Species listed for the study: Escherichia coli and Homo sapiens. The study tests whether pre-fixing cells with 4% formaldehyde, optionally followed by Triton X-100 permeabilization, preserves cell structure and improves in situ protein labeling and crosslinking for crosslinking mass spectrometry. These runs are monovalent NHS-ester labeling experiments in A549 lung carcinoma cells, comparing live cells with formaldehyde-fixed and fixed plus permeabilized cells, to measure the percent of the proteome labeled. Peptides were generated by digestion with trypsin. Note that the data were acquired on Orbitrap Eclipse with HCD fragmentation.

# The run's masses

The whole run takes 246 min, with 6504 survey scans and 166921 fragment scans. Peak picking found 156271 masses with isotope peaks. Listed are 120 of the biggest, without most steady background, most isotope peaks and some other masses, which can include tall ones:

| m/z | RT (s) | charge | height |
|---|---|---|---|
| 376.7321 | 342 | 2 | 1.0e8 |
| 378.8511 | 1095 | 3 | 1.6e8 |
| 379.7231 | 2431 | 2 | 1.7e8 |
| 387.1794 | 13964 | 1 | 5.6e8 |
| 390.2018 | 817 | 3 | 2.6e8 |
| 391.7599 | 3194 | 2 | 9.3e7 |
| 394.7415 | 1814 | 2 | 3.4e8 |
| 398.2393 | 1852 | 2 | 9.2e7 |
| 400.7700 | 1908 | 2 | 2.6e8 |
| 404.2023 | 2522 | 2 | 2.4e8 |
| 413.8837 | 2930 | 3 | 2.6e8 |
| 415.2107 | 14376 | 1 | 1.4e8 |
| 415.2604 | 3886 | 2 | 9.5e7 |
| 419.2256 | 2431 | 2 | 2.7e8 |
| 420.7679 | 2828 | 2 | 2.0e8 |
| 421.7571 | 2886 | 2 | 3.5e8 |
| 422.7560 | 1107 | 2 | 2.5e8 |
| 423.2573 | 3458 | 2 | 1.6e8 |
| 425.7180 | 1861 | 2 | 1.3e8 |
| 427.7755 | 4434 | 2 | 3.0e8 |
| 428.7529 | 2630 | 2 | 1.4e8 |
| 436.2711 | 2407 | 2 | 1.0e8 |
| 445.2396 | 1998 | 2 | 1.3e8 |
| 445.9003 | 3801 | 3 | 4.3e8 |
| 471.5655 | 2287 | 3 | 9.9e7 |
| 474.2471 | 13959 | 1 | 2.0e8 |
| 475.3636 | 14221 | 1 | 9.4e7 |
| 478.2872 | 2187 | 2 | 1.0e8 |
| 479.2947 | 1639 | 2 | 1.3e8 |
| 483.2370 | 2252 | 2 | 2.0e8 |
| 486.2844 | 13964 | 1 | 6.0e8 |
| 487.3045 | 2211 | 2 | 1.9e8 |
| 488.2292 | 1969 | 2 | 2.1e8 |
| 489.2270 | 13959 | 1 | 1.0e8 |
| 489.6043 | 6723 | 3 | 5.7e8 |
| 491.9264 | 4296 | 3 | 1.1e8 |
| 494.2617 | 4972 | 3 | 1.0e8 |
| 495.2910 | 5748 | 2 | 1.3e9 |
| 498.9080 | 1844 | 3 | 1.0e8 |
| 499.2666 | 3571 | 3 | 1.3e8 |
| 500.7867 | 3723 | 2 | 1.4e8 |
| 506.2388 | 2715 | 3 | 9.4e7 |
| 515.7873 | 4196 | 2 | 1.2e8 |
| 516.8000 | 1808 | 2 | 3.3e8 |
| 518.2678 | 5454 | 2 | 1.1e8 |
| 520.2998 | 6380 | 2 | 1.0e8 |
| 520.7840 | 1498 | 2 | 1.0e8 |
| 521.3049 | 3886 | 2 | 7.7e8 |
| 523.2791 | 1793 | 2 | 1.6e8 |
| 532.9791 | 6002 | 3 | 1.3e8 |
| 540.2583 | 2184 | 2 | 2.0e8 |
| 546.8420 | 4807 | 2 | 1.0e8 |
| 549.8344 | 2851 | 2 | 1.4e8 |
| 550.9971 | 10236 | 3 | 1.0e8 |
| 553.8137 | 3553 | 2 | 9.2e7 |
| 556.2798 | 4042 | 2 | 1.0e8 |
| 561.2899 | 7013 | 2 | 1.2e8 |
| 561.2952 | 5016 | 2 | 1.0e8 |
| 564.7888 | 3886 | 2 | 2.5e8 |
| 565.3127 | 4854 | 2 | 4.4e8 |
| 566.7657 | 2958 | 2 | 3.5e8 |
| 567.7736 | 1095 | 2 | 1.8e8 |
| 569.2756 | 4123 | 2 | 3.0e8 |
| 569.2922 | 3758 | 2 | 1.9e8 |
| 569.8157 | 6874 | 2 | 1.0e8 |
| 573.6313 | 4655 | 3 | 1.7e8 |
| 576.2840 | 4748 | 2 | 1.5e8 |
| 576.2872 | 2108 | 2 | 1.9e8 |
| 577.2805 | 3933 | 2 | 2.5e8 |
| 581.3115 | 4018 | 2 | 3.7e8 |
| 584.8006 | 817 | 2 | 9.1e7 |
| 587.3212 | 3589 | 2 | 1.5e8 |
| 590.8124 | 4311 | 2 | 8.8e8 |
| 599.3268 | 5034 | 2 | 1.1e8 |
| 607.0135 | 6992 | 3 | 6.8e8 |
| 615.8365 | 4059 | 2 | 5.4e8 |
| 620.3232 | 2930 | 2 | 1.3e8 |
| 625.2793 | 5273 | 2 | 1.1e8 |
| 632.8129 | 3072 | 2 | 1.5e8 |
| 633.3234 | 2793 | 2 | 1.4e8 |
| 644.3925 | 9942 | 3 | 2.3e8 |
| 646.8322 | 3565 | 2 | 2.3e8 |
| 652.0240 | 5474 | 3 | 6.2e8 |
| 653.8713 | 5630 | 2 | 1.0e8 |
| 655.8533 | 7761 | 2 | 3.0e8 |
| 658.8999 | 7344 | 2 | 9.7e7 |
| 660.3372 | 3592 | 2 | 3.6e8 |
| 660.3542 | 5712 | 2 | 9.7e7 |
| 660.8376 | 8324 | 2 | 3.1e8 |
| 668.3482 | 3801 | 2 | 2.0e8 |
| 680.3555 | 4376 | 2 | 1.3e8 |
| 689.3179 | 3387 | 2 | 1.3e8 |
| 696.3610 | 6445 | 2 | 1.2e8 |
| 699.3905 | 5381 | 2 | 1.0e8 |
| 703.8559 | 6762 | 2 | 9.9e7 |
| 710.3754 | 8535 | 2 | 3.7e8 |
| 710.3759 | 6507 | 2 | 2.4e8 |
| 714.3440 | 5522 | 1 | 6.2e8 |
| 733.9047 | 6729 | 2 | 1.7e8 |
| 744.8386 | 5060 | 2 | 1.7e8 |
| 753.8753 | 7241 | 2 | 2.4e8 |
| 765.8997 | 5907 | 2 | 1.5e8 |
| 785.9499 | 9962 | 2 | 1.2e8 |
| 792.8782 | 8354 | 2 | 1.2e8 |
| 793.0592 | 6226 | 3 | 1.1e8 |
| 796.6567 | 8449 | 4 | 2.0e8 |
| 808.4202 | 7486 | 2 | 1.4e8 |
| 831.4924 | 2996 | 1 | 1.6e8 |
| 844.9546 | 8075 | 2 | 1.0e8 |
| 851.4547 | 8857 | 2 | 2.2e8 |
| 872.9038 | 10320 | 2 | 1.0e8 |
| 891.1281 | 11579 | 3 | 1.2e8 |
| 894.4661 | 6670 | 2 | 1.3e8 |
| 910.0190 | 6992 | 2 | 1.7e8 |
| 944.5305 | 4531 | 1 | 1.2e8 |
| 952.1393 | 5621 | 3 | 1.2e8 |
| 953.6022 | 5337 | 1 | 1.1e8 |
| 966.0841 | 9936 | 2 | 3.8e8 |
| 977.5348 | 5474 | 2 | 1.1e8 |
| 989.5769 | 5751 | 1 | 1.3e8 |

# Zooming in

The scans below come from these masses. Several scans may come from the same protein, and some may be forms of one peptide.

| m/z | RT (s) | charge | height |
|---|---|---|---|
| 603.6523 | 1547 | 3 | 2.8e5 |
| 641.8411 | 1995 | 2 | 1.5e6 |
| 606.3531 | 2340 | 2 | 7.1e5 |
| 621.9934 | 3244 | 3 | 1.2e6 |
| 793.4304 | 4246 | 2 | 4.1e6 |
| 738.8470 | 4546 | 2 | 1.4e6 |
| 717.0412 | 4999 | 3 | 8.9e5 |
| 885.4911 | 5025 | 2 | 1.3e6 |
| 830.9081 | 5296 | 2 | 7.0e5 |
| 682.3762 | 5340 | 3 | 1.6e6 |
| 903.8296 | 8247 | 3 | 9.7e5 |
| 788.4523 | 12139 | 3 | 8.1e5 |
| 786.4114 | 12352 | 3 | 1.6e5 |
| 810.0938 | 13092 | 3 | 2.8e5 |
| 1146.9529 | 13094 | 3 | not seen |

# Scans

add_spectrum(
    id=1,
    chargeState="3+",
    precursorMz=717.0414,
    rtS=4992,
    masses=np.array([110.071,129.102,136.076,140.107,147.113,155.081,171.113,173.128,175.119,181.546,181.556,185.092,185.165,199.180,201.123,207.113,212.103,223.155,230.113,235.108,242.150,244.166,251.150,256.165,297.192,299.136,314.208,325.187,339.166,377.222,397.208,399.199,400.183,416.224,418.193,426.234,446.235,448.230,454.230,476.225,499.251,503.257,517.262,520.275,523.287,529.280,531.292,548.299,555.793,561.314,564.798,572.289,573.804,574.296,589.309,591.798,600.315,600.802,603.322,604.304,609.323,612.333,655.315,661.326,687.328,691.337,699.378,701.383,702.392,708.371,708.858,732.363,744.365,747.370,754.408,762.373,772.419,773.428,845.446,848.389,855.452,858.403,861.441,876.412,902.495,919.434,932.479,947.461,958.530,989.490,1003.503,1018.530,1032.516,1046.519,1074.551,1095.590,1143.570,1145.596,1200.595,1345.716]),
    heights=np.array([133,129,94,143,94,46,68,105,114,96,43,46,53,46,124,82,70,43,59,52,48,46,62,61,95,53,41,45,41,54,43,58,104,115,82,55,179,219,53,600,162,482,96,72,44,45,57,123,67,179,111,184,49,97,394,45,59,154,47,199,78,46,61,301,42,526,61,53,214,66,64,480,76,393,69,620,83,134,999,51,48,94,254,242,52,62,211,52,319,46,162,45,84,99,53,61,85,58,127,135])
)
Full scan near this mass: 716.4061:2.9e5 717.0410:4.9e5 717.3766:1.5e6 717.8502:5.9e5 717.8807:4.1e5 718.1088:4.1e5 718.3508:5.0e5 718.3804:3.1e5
Labelled peaks:
y1+ 175.119
y4+ 446.235
y5+ 503.257
y6+ 604.304
y7+ 691.337
y8+ 762.373
y9+ 861.441
y10+ 932.479
y12+ 1074.551
b4+ 418.193
b5+ 517.262
b7+ 772.419
b11++ 573.804
b12++ 609.323
y8-H2O+ 744.365
b3-H2O+ 299.136
b4-H2O+ 400.183
b5-H2O+ 499.251
b7-H2O+ 754.408
b8-H2O+ 855.452
b10-H2O++ 529.280
b11-H2O++ 564.798
b12-H2O++ 600.315
b12-NH3++ 600.802
AAV internal 242.150
Sequence: STQTVAK(prop)TTTAAAVASTGPSSR (confidence 90%)
Protein: Microtubule-associated protein 4 (MAP4, P27816)

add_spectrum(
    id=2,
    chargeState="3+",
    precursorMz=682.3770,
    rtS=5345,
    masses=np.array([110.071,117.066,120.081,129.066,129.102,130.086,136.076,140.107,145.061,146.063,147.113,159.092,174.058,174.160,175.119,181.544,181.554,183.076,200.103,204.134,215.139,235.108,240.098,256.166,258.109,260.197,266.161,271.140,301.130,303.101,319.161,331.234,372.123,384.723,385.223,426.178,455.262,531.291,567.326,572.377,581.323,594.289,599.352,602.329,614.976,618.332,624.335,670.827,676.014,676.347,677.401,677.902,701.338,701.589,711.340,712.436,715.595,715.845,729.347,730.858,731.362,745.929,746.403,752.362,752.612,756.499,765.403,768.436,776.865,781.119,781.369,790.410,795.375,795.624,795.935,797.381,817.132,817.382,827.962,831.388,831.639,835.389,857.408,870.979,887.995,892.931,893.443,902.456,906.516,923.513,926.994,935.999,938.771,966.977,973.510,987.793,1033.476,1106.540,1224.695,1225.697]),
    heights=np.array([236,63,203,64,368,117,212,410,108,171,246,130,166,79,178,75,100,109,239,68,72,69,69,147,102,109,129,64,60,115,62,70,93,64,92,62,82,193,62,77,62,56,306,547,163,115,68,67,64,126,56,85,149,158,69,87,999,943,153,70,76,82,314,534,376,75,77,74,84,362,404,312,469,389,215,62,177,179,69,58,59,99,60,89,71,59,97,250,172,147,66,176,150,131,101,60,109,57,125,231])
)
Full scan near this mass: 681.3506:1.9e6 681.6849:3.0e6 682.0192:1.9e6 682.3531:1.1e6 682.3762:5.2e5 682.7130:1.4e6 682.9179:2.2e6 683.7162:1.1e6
Labelled peaks:
y1+ 147.113
y7+ 599.352
y8+ 712.436
y10+ 906.516
y16++ 746.403
y17++ 795.935
y18++ 887.995
y19++ 923.513
b2+ 200.103
b3+ 271.140
b4+ 455.262
y1-H2O+ 129.102
y1-NH3+ 130.086
b2-NH3+ 183.076
imm H 110.071
Sequence: AQAK(prop)VGSLDNVGHLPAGGAVK (confidence 40%)
Protein: Microtubule-associated protein 4 (MAP4, P27816), if the peptide is right

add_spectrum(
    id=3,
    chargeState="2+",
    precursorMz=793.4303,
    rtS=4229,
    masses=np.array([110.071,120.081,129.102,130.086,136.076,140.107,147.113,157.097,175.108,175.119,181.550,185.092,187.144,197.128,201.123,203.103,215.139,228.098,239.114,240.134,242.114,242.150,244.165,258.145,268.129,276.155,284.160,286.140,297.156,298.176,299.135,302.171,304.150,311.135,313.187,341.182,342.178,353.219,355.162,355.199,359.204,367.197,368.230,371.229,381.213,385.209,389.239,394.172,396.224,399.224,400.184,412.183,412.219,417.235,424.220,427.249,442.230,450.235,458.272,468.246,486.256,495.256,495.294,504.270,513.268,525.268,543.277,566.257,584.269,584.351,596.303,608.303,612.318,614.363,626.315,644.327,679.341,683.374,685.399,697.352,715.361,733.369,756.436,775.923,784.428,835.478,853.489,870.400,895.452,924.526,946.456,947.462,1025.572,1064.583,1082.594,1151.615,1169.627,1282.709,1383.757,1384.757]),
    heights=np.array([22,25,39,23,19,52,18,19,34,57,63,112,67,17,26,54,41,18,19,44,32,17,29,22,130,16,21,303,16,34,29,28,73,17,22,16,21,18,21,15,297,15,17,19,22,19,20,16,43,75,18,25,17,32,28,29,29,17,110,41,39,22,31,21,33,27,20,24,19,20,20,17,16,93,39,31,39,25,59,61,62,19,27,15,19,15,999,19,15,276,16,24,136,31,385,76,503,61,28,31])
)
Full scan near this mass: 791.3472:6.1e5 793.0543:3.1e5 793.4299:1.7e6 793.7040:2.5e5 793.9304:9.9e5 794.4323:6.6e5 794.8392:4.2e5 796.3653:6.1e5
Labelled peaks:
y1+ 175.119
y3+ 359.204
y4+ 458.272
y6+ 614.363
y7+ 685.399
y8+ 756.436
y9+ 853.489
y9++ 427.249
y10+ 924.526
y11+ 1025.572
y12+ 1082.594
y13+ 1169.627
y14+ 1282.709
y15+ 1383.757
b2+ 203.103
b3+ 304.150
b4+ 417.235
b5+ 504.270
b8+ 733.369
y3-NH3+ 342.178
y9-H2O+ 835.478
y12-H2O+ 1064.583
y13-H2O+ 1151.615
y15-H2O++ 683.374
b2-H2O+ 185.092
b3-H2O+ 286.140
b4-H2O+ 399.224
b5-H2O+ 486.256
b6-H2O+ 543.277
b7-H2O+ 644.327
b8-H2O+ 715.361
a2+ 175.108
a3+ 276.155
a4+ 389.239
prec-H2O++ 784.428
GV-CO internal 129.102
GV internal 157.097
TL-CO internal 187.144
VP internal 197.128
LS internal 201.123
TL internal 215.139
APA internal 240.134
LSG internal 258.145
VPS internal 284.160
PAAG internal 297.156
TLS internal 302.171
TAPA internal 341.182
GVVP internal 353.219
PAAGV internal 396.224
PAAGVV internal 495.294
y15+ isotope 1384.757
Sequence: TTTLSGTAPAAGVVPSR (confidence 99%)
Protein: Microtubule-associated protein 4 (MAP4, P27816)

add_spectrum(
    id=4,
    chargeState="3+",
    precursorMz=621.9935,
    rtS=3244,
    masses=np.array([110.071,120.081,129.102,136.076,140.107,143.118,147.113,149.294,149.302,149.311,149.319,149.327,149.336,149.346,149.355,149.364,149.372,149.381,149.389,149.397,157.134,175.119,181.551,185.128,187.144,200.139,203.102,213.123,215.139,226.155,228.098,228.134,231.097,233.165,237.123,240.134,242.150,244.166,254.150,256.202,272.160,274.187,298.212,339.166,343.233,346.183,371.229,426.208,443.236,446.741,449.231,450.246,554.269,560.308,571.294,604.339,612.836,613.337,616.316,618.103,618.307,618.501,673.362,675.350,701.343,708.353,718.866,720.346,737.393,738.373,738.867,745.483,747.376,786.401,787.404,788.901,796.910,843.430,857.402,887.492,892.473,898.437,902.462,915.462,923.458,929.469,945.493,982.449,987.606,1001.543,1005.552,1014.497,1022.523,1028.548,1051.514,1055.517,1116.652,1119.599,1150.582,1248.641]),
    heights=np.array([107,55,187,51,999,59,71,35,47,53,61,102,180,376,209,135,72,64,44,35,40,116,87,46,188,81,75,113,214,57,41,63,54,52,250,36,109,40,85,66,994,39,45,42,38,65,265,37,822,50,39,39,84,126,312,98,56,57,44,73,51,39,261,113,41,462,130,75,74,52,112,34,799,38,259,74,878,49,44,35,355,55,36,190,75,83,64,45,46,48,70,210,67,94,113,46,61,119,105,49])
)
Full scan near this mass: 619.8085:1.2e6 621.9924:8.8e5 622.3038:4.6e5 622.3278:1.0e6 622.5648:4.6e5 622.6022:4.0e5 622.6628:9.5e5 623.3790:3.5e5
Labelled peaks:
y1+ 175.119
y4+ 346.183
y5+ 443.236
y6+ 571.294
y7+ 708.353
y8+ 892.473
y8++ 446.741
y9+ 1005.552
y10+ 1119.599
y10++ 560.308
y11+ 1248.641
y12++ 675.350
y13++ 718.866
y14++ 747.376
y15++ 796.910
b2+ 272.160
b3+ 371.229
y5-NH3+ 426.208
y6-NH3+ 554.269
y14-H2O++ 738.373
y14-NH3++ 738.867
b2-H2O+ 254.150
a2+ 244.166
a3+ 343.233
prec-NH3+++ 616.316
NI-CO internal 200.139
TE-CO internal 203.102
NI internal 228.134
TE internal 231.097
IK(prop) internal 298.212
K(prop)HQ internal 450.246
imm H 110.071
Sequence: SK(prop)VGSTENIK(prop)HQPGGGR (confidence 90%)
Protein: Microtubule-associated protein 4 (MAP4, P27816)

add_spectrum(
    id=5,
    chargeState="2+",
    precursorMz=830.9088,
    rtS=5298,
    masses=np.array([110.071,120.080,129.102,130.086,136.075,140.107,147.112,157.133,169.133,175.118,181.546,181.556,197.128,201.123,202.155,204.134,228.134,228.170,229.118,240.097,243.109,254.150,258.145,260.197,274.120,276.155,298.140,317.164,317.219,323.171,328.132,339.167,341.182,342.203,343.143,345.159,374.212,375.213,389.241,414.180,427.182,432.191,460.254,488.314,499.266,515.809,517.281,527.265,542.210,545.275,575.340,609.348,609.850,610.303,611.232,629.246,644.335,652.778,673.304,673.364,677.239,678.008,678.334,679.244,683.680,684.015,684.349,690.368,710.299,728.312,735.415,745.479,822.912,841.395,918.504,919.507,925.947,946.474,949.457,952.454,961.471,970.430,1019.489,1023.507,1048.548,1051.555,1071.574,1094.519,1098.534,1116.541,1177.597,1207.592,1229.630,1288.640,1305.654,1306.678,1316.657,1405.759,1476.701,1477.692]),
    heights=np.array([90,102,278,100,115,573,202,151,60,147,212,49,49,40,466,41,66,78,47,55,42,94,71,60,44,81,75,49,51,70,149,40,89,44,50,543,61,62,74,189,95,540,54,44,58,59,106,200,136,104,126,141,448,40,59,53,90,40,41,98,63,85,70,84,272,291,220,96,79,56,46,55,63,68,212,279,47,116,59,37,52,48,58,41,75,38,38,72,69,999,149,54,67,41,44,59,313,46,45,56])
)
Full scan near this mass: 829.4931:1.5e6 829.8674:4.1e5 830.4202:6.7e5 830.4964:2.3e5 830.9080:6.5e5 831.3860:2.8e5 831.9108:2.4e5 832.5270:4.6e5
Labelled peaks:
y1+ 147.112
y2+ 276.155
y3+ 389.241
y5+ 575.340
y6+ 690.368
y9+ 1019.489
y10+ 1116.541
y11+ 1229.630
y12+ 1316.657
y13+ 1476.701
b2+ 345.159
b3+ 432.191
b4+ 545.275
y1-H2O+ 129.102
y1-NH3+ 130.086
y2-H2O+ 258.145
y10-H2O+ 1098.534
b2-NH3+ 328.132
b3-H2O+ 414.180
b4-H2O+ 527.265
a1+ 157.133
a2+ 317.164
a4+ 517.281
PAE internal 298.140
VLE internal 342.203
PAEE internal 427.182
PAEED internal 542.210
y13+ isotope 1477.692
Sequence: K(prop)C(cam)SLPAEEDSVLEK (confidence 90%)
Protein: Microtubule-associated protein 4 (MAP4, P27816)

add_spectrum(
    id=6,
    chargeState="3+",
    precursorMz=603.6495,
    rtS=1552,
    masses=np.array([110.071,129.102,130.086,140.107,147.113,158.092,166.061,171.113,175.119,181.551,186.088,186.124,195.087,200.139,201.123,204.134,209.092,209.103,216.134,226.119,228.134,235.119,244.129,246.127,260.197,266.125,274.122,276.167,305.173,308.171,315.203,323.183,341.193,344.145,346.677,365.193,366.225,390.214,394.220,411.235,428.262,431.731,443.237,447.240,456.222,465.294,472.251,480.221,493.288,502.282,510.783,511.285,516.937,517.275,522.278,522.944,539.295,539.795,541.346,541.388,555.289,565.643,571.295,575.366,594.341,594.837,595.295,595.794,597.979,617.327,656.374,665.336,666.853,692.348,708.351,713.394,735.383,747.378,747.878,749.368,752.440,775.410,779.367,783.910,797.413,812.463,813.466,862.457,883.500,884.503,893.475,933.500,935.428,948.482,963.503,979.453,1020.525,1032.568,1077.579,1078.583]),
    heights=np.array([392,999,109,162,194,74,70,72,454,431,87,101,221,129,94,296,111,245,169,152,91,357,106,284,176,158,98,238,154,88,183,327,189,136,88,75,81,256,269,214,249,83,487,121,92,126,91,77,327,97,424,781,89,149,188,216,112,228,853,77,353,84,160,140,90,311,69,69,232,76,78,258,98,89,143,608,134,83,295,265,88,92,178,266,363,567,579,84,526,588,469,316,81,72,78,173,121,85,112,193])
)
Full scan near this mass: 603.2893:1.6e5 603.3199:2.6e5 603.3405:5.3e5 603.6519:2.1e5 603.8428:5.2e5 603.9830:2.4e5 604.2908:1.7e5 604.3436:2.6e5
Labelled peaks:
y1+ 175.119
y5+ 443.237
y6+ 571.295
y7+ 708.351
y8+ 893.475
y8++ 447.240
y14++ 747.878
y15++ 797.413
b2+ 216.134
b3+ 315.203
y1-NH3+ 158.092
y12-H2O++ 666.853
prec-NH3+++ 597.979
imm H 110.071
Sequence: SKVGSTENIK(cam)HQPGGGR (confidence 40%)
Protein: Microtubule-associated protein 4 (MAP4, P27816), if the peptide is right

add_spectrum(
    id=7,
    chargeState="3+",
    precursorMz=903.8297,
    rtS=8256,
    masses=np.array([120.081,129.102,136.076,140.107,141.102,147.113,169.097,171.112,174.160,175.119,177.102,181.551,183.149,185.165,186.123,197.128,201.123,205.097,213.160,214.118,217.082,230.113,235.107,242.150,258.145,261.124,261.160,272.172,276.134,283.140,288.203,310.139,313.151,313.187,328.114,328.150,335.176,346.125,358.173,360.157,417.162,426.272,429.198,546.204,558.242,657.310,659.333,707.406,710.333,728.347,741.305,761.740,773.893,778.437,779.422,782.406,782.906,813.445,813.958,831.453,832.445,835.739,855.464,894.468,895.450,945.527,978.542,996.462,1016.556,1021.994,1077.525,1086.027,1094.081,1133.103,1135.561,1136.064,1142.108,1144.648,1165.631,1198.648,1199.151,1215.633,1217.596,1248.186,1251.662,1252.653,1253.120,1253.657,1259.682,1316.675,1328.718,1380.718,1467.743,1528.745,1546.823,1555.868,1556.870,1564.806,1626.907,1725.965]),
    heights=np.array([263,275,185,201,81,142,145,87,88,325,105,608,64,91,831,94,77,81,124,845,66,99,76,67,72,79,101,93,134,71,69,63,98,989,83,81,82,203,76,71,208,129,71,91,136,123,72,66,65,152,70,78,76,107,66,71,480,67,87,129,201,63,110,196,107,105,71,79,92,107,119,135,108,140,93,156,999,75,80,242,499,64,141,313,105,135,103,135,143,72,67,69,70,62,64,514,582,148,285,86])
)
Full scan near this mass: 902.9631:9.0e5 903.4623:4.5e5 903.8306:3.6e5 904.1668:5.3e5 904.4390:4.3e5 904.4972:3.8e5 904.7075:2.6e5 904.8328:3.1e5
Labelled peaks:
y1+ 175.119
y6+ 831.453
y9+ 1144.648
y10+ 1259.682
y13+ 1555.868
y13++ 778.437
y14+ 1626.907
y14++ 813.958
y15+ 1725.965
y17++ 978.542
y20++ 1142.108
y21++ 1198.648
y22++ 1248.186
b2+ 214.118
b3+ 313.187
b4+ 426.272
b15+ 1564.806
b15++ 782.906
b16++ 832.445
y6-H2O+ 813.445
y20-H2O++ 1133.103
b15-H2O+ 1546.823
a2+ 186.123
AP-CO internal 141.102
AP internal 169.097
VA internal 171.112
VL-CO internal 185.165
VT internal 201.123
VL internal 213.160
PTE-H2O internal 310.139
PTE internal 328.150
PTET internal 429.198
PTETE internal 558.242
PTETEV internal 657.310
y21++ isotope 1199.151
y13+ isotope 1556.870
Sequence: NVVLPTETEVAPAKDVTLLK(prop)ETER via the M+1 peak (confidence 90%)
Protein: Microtubule-associated protein 4 (MAP4, P27816)

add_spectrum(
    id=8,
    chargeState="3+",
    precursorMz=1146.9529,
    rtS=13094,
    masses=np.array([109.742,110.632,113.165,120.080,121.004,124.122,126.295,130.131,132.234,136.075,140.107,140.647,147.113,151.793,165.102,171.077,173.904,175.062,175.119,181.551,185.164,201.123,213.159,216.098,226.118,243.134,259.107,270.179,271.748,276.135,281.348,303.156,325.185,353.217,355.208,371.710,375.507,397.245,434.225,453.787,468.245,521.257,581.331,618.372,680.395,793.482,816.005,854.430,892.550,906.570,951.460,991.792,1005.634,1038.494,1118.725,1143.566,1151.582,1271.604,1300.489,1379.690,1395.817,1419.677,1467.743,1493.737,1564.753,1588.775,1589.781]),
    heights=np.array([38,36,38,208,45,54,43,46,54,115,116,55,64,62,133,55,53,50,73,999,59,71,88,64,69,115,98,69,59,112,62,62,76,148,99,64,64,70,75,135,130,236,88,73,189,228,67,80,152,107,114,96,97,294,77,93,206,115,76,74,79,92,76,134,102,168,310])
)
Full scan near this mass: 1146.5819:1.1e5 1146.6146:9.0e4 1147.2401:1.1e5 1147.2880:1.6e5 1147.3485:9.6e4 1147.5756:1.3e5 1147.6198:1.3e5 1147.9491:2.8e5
Labelled peaks:
y1+ 147.113
y4+ 434.225
y5+ 521.257
y9+ 951.460
y10+ 1038.494
y11+ 1151.582
y13+ 1379.690
y14+ 1493.737
y15+ 1564.753
b2+ 213.159
b6+ 680.395
b7+ 793.482
b7++ 397.245
b8+ 892.550
b9+ 1005.634
b10+ 1118.725
a2+ 185.164
PAK(prop) internal 353.217
PAK(prop)D internal 468.245
PAK(prop)DL internal 581.331
Sequence: IVPAK(prop)DLVLLSEIEVAQANDIISSTEISSAEK (confidence 40%)
Protein: Microtubule-associated protein 4 (MAP4, P27816), if the peptide is right

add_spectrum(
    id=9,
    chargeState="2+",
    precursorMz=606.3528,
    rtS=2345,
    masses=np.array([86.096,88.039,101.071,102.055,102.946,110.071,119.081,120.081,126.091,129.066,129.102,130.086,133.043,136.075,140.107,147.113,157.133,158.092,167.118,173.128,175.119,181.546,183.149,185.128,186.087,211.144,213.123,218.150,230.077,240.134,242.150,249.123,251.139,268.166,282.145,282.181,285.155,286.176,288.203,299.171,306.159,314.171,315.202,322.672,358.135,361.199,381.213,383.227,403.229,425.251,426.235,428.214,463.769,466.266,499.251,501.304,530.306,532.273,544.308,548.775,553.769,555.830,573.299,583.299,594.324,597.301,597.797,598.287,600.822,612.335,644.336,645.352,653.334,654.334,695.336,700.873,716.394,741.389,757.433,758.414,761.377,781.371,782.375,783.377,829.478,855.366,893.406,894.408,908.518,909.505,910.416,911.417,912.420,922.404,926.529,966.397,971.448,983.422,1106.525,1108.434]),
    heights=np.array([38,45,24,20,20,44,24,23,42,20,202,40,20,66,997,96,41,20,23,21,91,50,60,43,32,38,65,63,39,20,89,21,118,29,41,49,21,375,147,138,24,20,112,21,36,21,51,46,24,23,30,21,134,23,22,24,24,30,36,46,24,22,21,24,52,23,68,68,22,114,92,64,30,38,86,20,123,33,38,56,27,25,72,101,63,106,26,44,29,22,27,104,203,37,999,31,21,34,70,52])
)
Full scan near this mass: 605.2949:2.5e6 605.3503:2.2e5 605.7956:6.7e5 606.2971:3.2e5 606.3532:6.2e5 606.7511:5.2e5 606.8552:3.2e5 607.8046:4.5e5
Labelled peaks:
y1+ 147.113
y2+ 218.150
y3+ 315.202
y5+ 544.308
y6+ 645.352
y7+ 716.394
y8+ 829.478
y9+ 926.529
y9++ 463.769
y10++ 555.830
b2+ 286.176
b3+ 383.227
y1-H2O+ 129.102
y1-NH3+ 130.086
y4-H2O+ 425.251
y4-NH3+ 426.235
y9-H2O+ 908.518
y9-NH3+ 909.505
b2-H2O+ 268.166
PLA internal 282.181
TTQP internal 428.214
PLATTQ internal 612.335
imm L/I 86.096
imm Q 101.071
Sequence: TK(prop)PLATTQPAK (confidence 90%)
Protein: Microtubule-associated protein 4 (MAP4, P27816)

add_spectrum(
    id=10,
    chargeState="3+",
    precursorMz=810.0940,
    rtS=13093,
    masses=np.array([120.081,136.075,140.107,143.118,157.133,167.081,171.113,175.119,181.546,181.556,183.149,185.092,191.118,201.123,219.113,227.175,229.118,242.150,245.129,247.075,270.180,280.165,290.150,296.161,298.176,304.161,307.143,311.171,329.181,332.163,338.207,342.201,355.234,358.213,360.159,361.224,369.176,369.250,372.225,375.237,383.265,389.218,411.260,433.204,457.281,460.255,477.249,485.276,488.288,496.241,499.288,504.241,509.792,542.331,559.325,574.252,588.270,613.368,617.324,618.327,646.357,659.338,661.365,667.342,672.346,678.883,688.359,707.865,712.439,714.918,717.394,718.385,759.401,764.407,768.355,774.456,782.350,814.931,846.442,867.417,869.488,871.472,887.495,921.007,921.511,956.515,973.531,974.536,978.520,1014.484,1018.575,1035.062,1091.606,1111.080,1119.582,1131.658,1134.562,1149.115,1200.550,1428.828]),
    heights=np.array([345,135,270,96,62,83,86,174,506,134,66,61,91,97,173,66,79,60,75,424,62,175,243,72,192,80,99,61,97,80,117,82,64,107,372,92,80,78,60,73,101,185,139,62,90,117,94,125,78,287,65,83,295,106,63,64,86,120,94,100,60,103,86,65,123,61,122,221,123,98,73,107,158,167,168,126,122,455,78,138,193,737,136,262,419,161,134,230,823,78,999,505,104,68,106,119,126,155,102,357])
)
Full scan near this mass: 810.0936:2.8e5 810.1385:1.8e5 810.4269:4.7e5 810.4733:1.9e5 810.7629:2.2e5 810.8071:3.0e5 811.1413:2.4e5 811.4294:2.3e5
Labelled peaks:
y1+ 175.119
y12++ 672.346
y13++ 707.865
y14++ 764.407
y15++ 814.931
y16++ 871.472
y17++ 921.007
y18++ 978.520
y19++ 1035.062
y20++ 1091.606
y21++ 1149.115
b2+ 247.075
b3+ 360.159
b5+ 588.270
a3+ 332.163
DIL internal 342.201
y17++ isotope 921.511
Sequence: MDILDVLTLAAQELSRPGC(cam)LGR (confidence 99%)
Protein: Telomere length regulation protein TEL2 homolog (TELO2, Q9Y4R8)
Another precursor seems to contribute: AGVPMEVMGLMLGEFVDDYTVR (3+, m/z 810.39): y3+ 375.237, y6+ 768.355, y7+ 867.417, y8+ 1014.484, y10+ 1200.550

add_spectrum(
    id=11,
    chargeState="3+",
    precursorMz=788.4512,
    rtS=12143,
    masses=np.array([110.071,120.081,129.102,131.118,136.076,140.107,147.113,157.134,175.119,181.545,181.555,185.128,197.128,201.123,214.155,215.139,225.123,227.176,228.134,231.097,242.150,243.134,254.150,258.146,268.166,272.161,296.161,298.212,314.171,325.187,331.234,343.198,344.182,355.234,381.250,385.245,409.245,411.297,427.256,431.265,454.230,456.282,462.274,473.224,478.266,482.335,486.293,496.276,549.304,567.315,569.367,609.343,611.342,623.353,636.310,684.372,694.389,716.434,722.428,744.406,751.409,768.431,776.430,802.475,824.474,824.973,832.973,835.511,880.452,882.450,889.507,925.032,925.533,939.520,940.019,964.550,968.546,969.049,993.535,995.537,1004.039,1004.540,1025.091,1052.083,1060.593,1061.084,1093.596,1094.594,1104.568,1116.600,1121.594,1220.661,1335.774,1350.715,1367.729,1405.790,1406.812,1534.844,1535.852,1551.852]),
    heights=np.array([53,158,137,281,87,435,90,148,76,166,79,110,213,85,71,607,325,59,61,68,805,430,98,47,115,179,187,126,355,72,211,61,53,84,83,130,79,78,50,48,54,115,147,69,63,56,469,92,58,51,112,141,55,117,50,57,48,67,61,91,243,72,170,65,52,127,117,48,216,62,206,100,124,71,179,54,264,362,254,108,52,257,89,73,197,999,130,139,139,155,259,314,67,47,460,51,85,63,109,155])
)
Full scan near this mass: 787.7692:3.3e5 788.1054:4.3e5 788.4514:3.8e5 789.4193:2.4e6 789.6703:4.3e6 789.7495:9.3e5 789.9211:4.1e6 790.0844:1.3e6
Labelled peaks:
y1+ 147.113
y4+ 486.293
y5+ 623.353
y6+ 694.389
y7+ 751.409
y8+ 880.452
y9+ 993.535
y10+ 1121.594
y11+ 1220.661
y12+ 1367.729
y12++ 684.372
y13+ 1551.852
y13++ 776.430
y14++ 832.973
y15++ 889.507
y16++ 925.032
y17++ 968.546
y18++ 1025.091
b2+ 243.134
b3+ 314.171
b4+ 427.256
y1-H2O+ 129.102
y2-H2O+ 258.146
y10-NH3+ 1104.568
y12-NH3+ 1350.715
b2-H2O+ 225.123
b3-H2O+ 296.161
b4-H2O+ 409.245
b5-H2O+ 496.276
b6-H2O+ 567.315
a2+ 215.139
LA-CO internal 157.134
LA internal 185.128
LS internal 201.123
QL-CO internal 214.155
LL internal 227.176
VQ internal 228.134
QL internal 242.150
ALS-H2O internal 254.150
ALS internal 272.161
LK(prop) internal 298.212
ALSA internal 343.198
LALS internal 385.245
LLK(prop) internal 411.297
K(prop)FV internal 431.265
ALLK(prop) internal 482.335
imm H 110.071
imm F 120.081
y16++ isotope 925.533
y17++ isotope 969.049
Sequence: ELALSALLK(prop)FVQLEGAHPLEK via the M+1 peak (confidence 90%)
Protein: Nucleolar complex protein 4 homolog (NOC4L, Q9BVI4)

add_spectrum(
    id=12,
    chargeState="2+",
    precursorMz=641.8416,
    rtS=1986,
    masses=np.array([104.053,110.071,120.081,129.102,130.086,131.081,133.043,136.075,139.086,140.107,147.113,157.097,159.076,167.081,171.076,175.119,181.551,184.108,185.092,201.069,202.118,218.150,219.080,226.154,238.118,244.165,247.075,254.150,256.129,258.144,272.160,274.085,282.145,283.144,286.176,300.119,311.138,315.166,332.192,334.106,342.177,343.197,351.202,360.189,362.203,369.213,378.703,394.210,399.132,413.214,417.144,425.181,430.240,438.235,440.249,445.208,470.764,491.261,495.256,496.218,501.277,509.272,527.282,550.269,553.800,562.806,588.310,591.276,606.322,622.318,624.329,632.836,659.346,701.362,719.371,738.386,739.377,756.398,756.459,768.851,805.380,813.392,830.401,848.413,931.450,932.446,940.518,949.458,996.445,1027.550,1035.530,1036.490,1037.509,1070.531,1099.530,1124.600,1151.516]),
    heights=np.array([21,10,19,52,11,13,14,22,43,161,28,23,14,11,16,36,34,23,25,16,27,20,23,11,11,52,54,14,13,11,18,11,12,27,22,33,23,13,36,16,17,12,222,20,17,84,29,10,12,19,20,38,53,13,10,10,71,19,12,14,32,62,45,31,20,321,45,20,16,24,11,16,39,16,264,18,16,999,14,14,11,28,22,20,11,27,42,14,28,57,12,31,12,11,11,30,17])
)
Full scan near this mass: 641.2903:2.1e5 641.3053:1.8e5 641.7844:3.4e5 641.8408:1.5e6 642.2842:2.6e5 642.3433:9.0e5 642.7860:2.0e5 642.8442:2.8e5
Labelled peaks:
y1+ 175.119
y4+ 430.240
y5+ 501.277
y6+ 588.310
y7+ 659.346
y8+ 756.398
y8++ 378.703
y9+ 940.518
y9++ 470.764
y10+ 1027.550
y11+ 1124.600
y11++ 562.806
y12++ 606.322
b2+ 159.076
b3+ 256.129
b5+ 527.282
b6+ 624.329
y4-NH3+ 413.214
y8-H2O+ 738.386
y8-NH3+ 739.377
y11-H2O++ 553.800
b3-H2O+ 238.118
b5-H2O+ 509.272
a2+ 131.081
prec-H2O++ 632.836
SP-CO internal 157.097
SP-H2O internal 167.081
SP internal 185.092
SK(prop)-CO internal 244.165
SK(prop)-H2O internal 254.150
SK(prop) internal 272.160
PSK(prop)-H2O internal 351.202
PSK(prop) internal 369.213
SK(prop)PA internal 440.249
PASAPA internal 495.256
Sequence: ASPSK(prop)PASAPASR (confidence 90%)
Protein: Microtubule-associated protein 4 (MAP4, P27816)

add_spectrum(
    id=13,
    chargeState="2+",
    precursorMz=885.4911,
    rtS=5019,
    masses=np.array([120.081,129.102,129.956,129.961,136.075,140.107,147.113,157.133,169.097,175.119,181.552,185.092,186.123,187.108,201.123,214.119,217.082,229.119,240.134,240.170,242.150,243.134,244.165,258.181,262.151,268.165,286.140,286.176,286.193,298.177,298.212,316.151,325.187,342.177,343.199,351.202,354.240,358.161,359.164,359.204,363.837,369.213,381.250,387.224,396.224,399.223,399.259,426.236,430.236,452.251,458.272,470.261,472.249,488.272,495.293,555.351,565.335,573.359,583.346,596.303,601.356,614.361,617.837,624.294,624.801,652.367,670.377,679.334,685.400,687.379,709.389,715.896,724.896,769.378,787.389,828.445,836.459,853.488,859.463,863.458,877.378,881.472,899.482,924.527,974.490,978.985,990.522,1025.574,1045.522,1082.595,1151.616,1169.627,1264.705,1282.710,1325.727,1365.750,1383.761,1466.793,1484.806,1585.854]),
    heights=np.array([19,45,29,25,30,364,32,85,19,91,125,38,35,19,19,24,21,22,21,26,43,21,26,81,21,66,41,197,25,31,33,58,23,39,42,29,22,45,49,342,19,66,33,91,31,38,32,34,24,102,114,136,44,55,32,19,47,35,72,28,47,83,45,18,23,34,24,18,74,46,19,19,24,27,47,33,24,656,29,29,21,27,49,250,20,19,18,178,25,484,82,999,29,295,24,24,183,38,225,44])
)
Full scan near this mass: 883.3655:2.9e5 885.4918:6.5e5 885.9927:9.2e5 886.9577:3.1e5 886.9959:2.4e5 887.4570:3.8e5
Against scan 3, this peptide measures about 184.12 Da heavier. The peaks in common include that scan's y7+, y9+, y10+, y11+, y12+, y13+, y14+ and y15+. Shifted by that mass: scan 3's b2+ to 387.224 (b3+ here), b3+ to 488.272 (b4+ here), b4+ to 601.356 (b5+ here).
Labelled peaks:
y1+ 175.119
y2+ 262.151
y3+ 359.204
y4+ 458.272
y6+ 614.361
y7+ 685.400
y9+ 853.488
y10+ 924.527
y11+ 1025.574
y12+ 1082.595
y13+ 1169.627
y14+ 1282.710
y15+ 1383.761
y16+ 1484.806
y17+ 1585.854
b2+ 286.176
b3+ 387.224
b4+ 488.272
b5+ 601.356
y3-NH3+ 342.177
y9-NH3+ 836.459
y13-H2O+ 1151.616
y14-H2O+ 1264.705
y15-H2O+ 1365.750
y16-H2O+ 1466.793
b2-H2O+ 268.165
b3-H2O+ 369.213
b4-H2O+ 470.261
b5-H2O+ 583.346
b6-H2O+ 670.377
b8-H2O+ 828.445
b9-H2O+ 899.482
a1+ 157.133
a2+ 258.181
a5+ 573.359
AP internal 169.097
PS internal 185.092
LS internal 201.123
APA internal 240.134
PAAGV internal 396.224
PAAGVV internal 495.293
Sequence: K(prop)TTTLSGTAPAAGVVPSR (confidence 90%)
Protein: Microtubule-associated protein 4 (MAP4, P27816)

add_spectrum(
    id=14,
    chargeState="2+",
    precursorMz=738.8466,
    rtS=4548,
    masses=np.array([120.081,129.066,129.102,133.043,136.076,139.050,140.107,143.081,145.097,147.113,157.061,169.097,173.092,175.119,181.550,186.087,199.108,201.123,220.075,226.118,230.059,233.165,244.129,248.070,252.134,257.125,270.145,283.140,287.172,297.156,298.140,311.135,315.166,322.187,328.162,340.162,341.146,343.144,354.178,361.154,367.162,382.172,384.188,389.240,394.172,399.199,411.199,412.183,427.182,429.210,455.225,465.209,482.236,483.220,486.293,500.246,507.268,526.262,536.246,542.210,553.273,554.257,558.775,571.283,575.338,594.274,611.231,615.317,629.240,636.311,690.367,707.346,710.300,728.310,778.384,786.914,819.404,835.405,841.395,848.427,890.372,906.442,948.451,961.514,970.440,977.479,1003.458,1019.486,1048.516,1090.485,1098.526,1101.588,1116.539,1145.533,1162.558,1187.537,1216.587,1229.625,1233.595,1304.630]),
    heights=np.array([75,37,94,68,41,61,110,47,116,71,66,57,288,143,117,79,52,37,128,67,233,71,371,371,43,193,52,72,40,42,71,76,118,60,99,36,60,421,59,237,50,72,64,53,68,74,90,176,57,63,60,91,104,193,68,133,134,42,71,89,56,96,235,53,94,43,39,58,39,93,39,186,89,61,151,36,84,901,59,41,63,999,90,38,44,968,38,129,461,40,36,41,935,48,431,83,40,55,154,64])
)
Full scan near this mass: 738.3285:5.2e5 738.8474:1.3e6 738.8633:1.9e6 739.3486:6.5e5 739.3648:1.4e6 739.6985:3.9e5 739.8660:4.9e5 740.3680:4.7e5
Against scan 5, the neutral mass is about 184.12 Da lighter. Recurring here: that scan's y1+, y3+, y5+, y6+, y9+, y10+ and y11+. Moved by the same mass: scan 5's b3+ to 248.070 (b2+ here), b4+ to 361.154 (b3+ here).
Labelled peaks:
y1+ 147.113
y3+ 389.240
y5+ 575.338
y6+ 690.367
y7+ 819.404
y8+ 948.451
y9+ 1019.486
y10+ 1116.539
y10++ 558.775
y11+ 1229.625
y11++ 615.317
b2+ 248.070
b3+ 361.154
y1-H2O+ 129.102
y10-H2O+ 1098.526
b2-H2O+ 230.059
b3-H2O+ 343.144
a1+ 133.043
a2+ 220.075
PAE internal 298.140
PAEE internal 427.182
PAEED internal 542.210
PAEEDS internal 629.240
Sequence: C(cam)SLPAEEDSVLEK (confidence 99%)
Protein: Microtubule-associated protein 4 (MAP4, P27816)
Another precursor seems to contribute: TAAANAAAGAAENAFR (2+, m/z 738.86): b2+ 173.092, y1+ 175.119, b3+ 244.129, b4+ 315.166, y2+ 322.187, b5+ 429.210, b6+ 500.246, y4+ 507.268, b7+ 571.283, y5+ 636.311, y6+ 707.346, y7+ 778.384, y8+ 835.405, y9+ 906.442, y10+ 977.479, y11+ 1048.516, y12+ 1162.558, y13+ 1233.595, y14+ 1304.630

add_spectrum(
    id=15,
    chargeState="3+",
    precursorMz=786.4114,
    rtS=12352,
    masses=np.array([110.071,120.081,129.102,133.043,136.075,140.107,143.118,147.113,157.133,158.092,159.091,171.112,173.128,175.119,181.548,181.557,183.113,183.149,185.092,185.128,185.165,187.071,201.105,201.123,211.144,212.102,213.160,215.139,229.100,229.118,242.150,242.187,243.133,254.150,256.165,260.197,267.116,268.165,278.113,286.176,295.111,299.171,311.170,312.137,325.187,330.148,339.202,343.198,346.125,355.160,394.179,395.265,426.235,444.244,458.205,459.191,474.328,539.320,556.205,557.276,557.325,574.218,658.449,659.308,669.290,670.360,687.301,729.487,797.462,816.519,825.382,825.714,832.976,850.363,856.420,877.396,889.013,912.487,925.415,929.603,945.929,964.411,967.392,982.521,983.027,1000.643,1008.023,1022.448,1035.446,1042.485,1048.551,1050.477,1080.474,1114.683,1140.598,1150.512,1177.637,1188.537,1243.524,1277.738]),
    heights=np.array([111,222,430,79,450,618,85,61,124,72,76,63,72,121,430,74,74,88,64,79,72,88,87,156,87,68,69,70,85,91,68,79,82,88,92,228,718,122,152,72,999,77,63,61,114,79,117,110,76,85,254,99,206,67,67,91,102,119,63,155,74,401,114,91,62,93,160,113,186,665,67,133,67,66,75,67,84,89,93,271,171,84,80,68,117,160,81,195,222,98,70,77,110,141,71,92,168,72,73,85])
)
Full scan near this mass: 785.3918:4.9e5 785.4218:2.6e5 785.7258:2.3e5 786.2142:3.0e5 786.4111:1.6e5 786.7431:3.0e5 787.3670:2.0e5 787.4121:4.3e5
Labelled peaks:
y2+ 260.197
y4+ 474.328
y5+ 658.449
y6+ 729.487
y7+ 816.519
y8+ 929.603
y9+ 1000.643
y10+ 1114.683
y11+ 1277.738
y17++ 982.521
b2+ 295.111
b3+ 394.179
b8+ 967.392
b9+ 1080.474
y2-H2O+ 242.187
a2+ 267.116
NAI internal 299.171
PMT-H2O internal 312.137
SAK(prop)-H2O internal 325.187
PMT internal 330.148
SAK(prop) internal 343.198
TED internal 346.125
SAK(prop)T internal 444.244
PMTE internal 459.191
PMTED internal 574.218
PMTEDI internal 687.301
imm Y 136.075
y17++ isotope 983.027
Sequence: MYVPMTEDIYNAISAK(prop)TLKL (confidence 90%)
Protein: Long-chain fatty acid transport protein 2 (SLC27A2, O14975)

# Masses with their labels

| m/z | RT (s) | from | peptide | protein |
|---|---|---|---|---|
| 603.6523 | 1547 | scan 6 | SKVGSTENIK(cam)HQPGGGR (only a guess) | MAP4, if the peptide is right |
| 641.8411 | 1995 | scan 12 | ASPSK(prop)PASAPASR | MAP4 |
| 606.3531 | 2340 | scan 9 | TK(prop)PLATTQPAK | MAP4 |
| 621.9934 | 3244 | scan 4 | SK(prop)VGSTENIK(prop)HQPGGGR | MAP4 |
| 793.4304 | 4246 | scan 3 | TTTLSGTAPAAGVVPSR | MAP4 |
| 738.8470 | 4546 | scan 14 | C(cam)SLPAEEDSVLEK | MAP4 |
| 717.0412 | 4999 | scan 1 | STQTVAK(prop)TTTAAAVASTGPSSR | MAP4 |
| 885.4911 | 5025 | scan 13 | K(prop)TTTLSGTAPAAGVVPSR | MAP4 |
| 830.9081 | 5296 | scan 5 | K(prop)C(cam)SLPAEEDSVLEK | MAP4 |
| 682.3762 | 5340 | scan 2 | AQAK(prop)VGSLDNVGHLPAGGAVK (only a guess) | MAP4, if the peptide is right |
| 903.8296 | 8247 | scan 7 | NVVLPTETEVAPAKDVTLLK(prop)ETER via the M+1 peak | MAP4 |
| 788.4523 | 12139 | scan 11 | ELALSALLK(prop)FVQLEGAHPLEK via the M+1 peak | NOC4L |
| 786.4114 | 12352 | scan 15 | MYVPMTEDIYNAISAK(prop)TLKL | SLC27A2 |
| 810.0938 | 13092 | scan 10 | MDILDVLTLAAQELSRPGC(cam)LGR | TELO2 |
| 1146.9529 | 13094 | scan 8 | IVPAK(prop)DLVLLSEIEVAQANDIISSTEISSAEK (only a guess) | MAP4, if the peptide is right |

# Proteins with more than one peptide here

- Scans 1, 3, 4, 5, 7, 9, 12, 13 and 14: 9 peptides of Microtubule-associated protein 4 (MAP4, P27816). These scans cover residues 333-356, 634-647, 701-711, 786-798, 803-824, 871-888 and 937-953 of its 1152 residues. Scans 2, 6 and 8 may belong here too.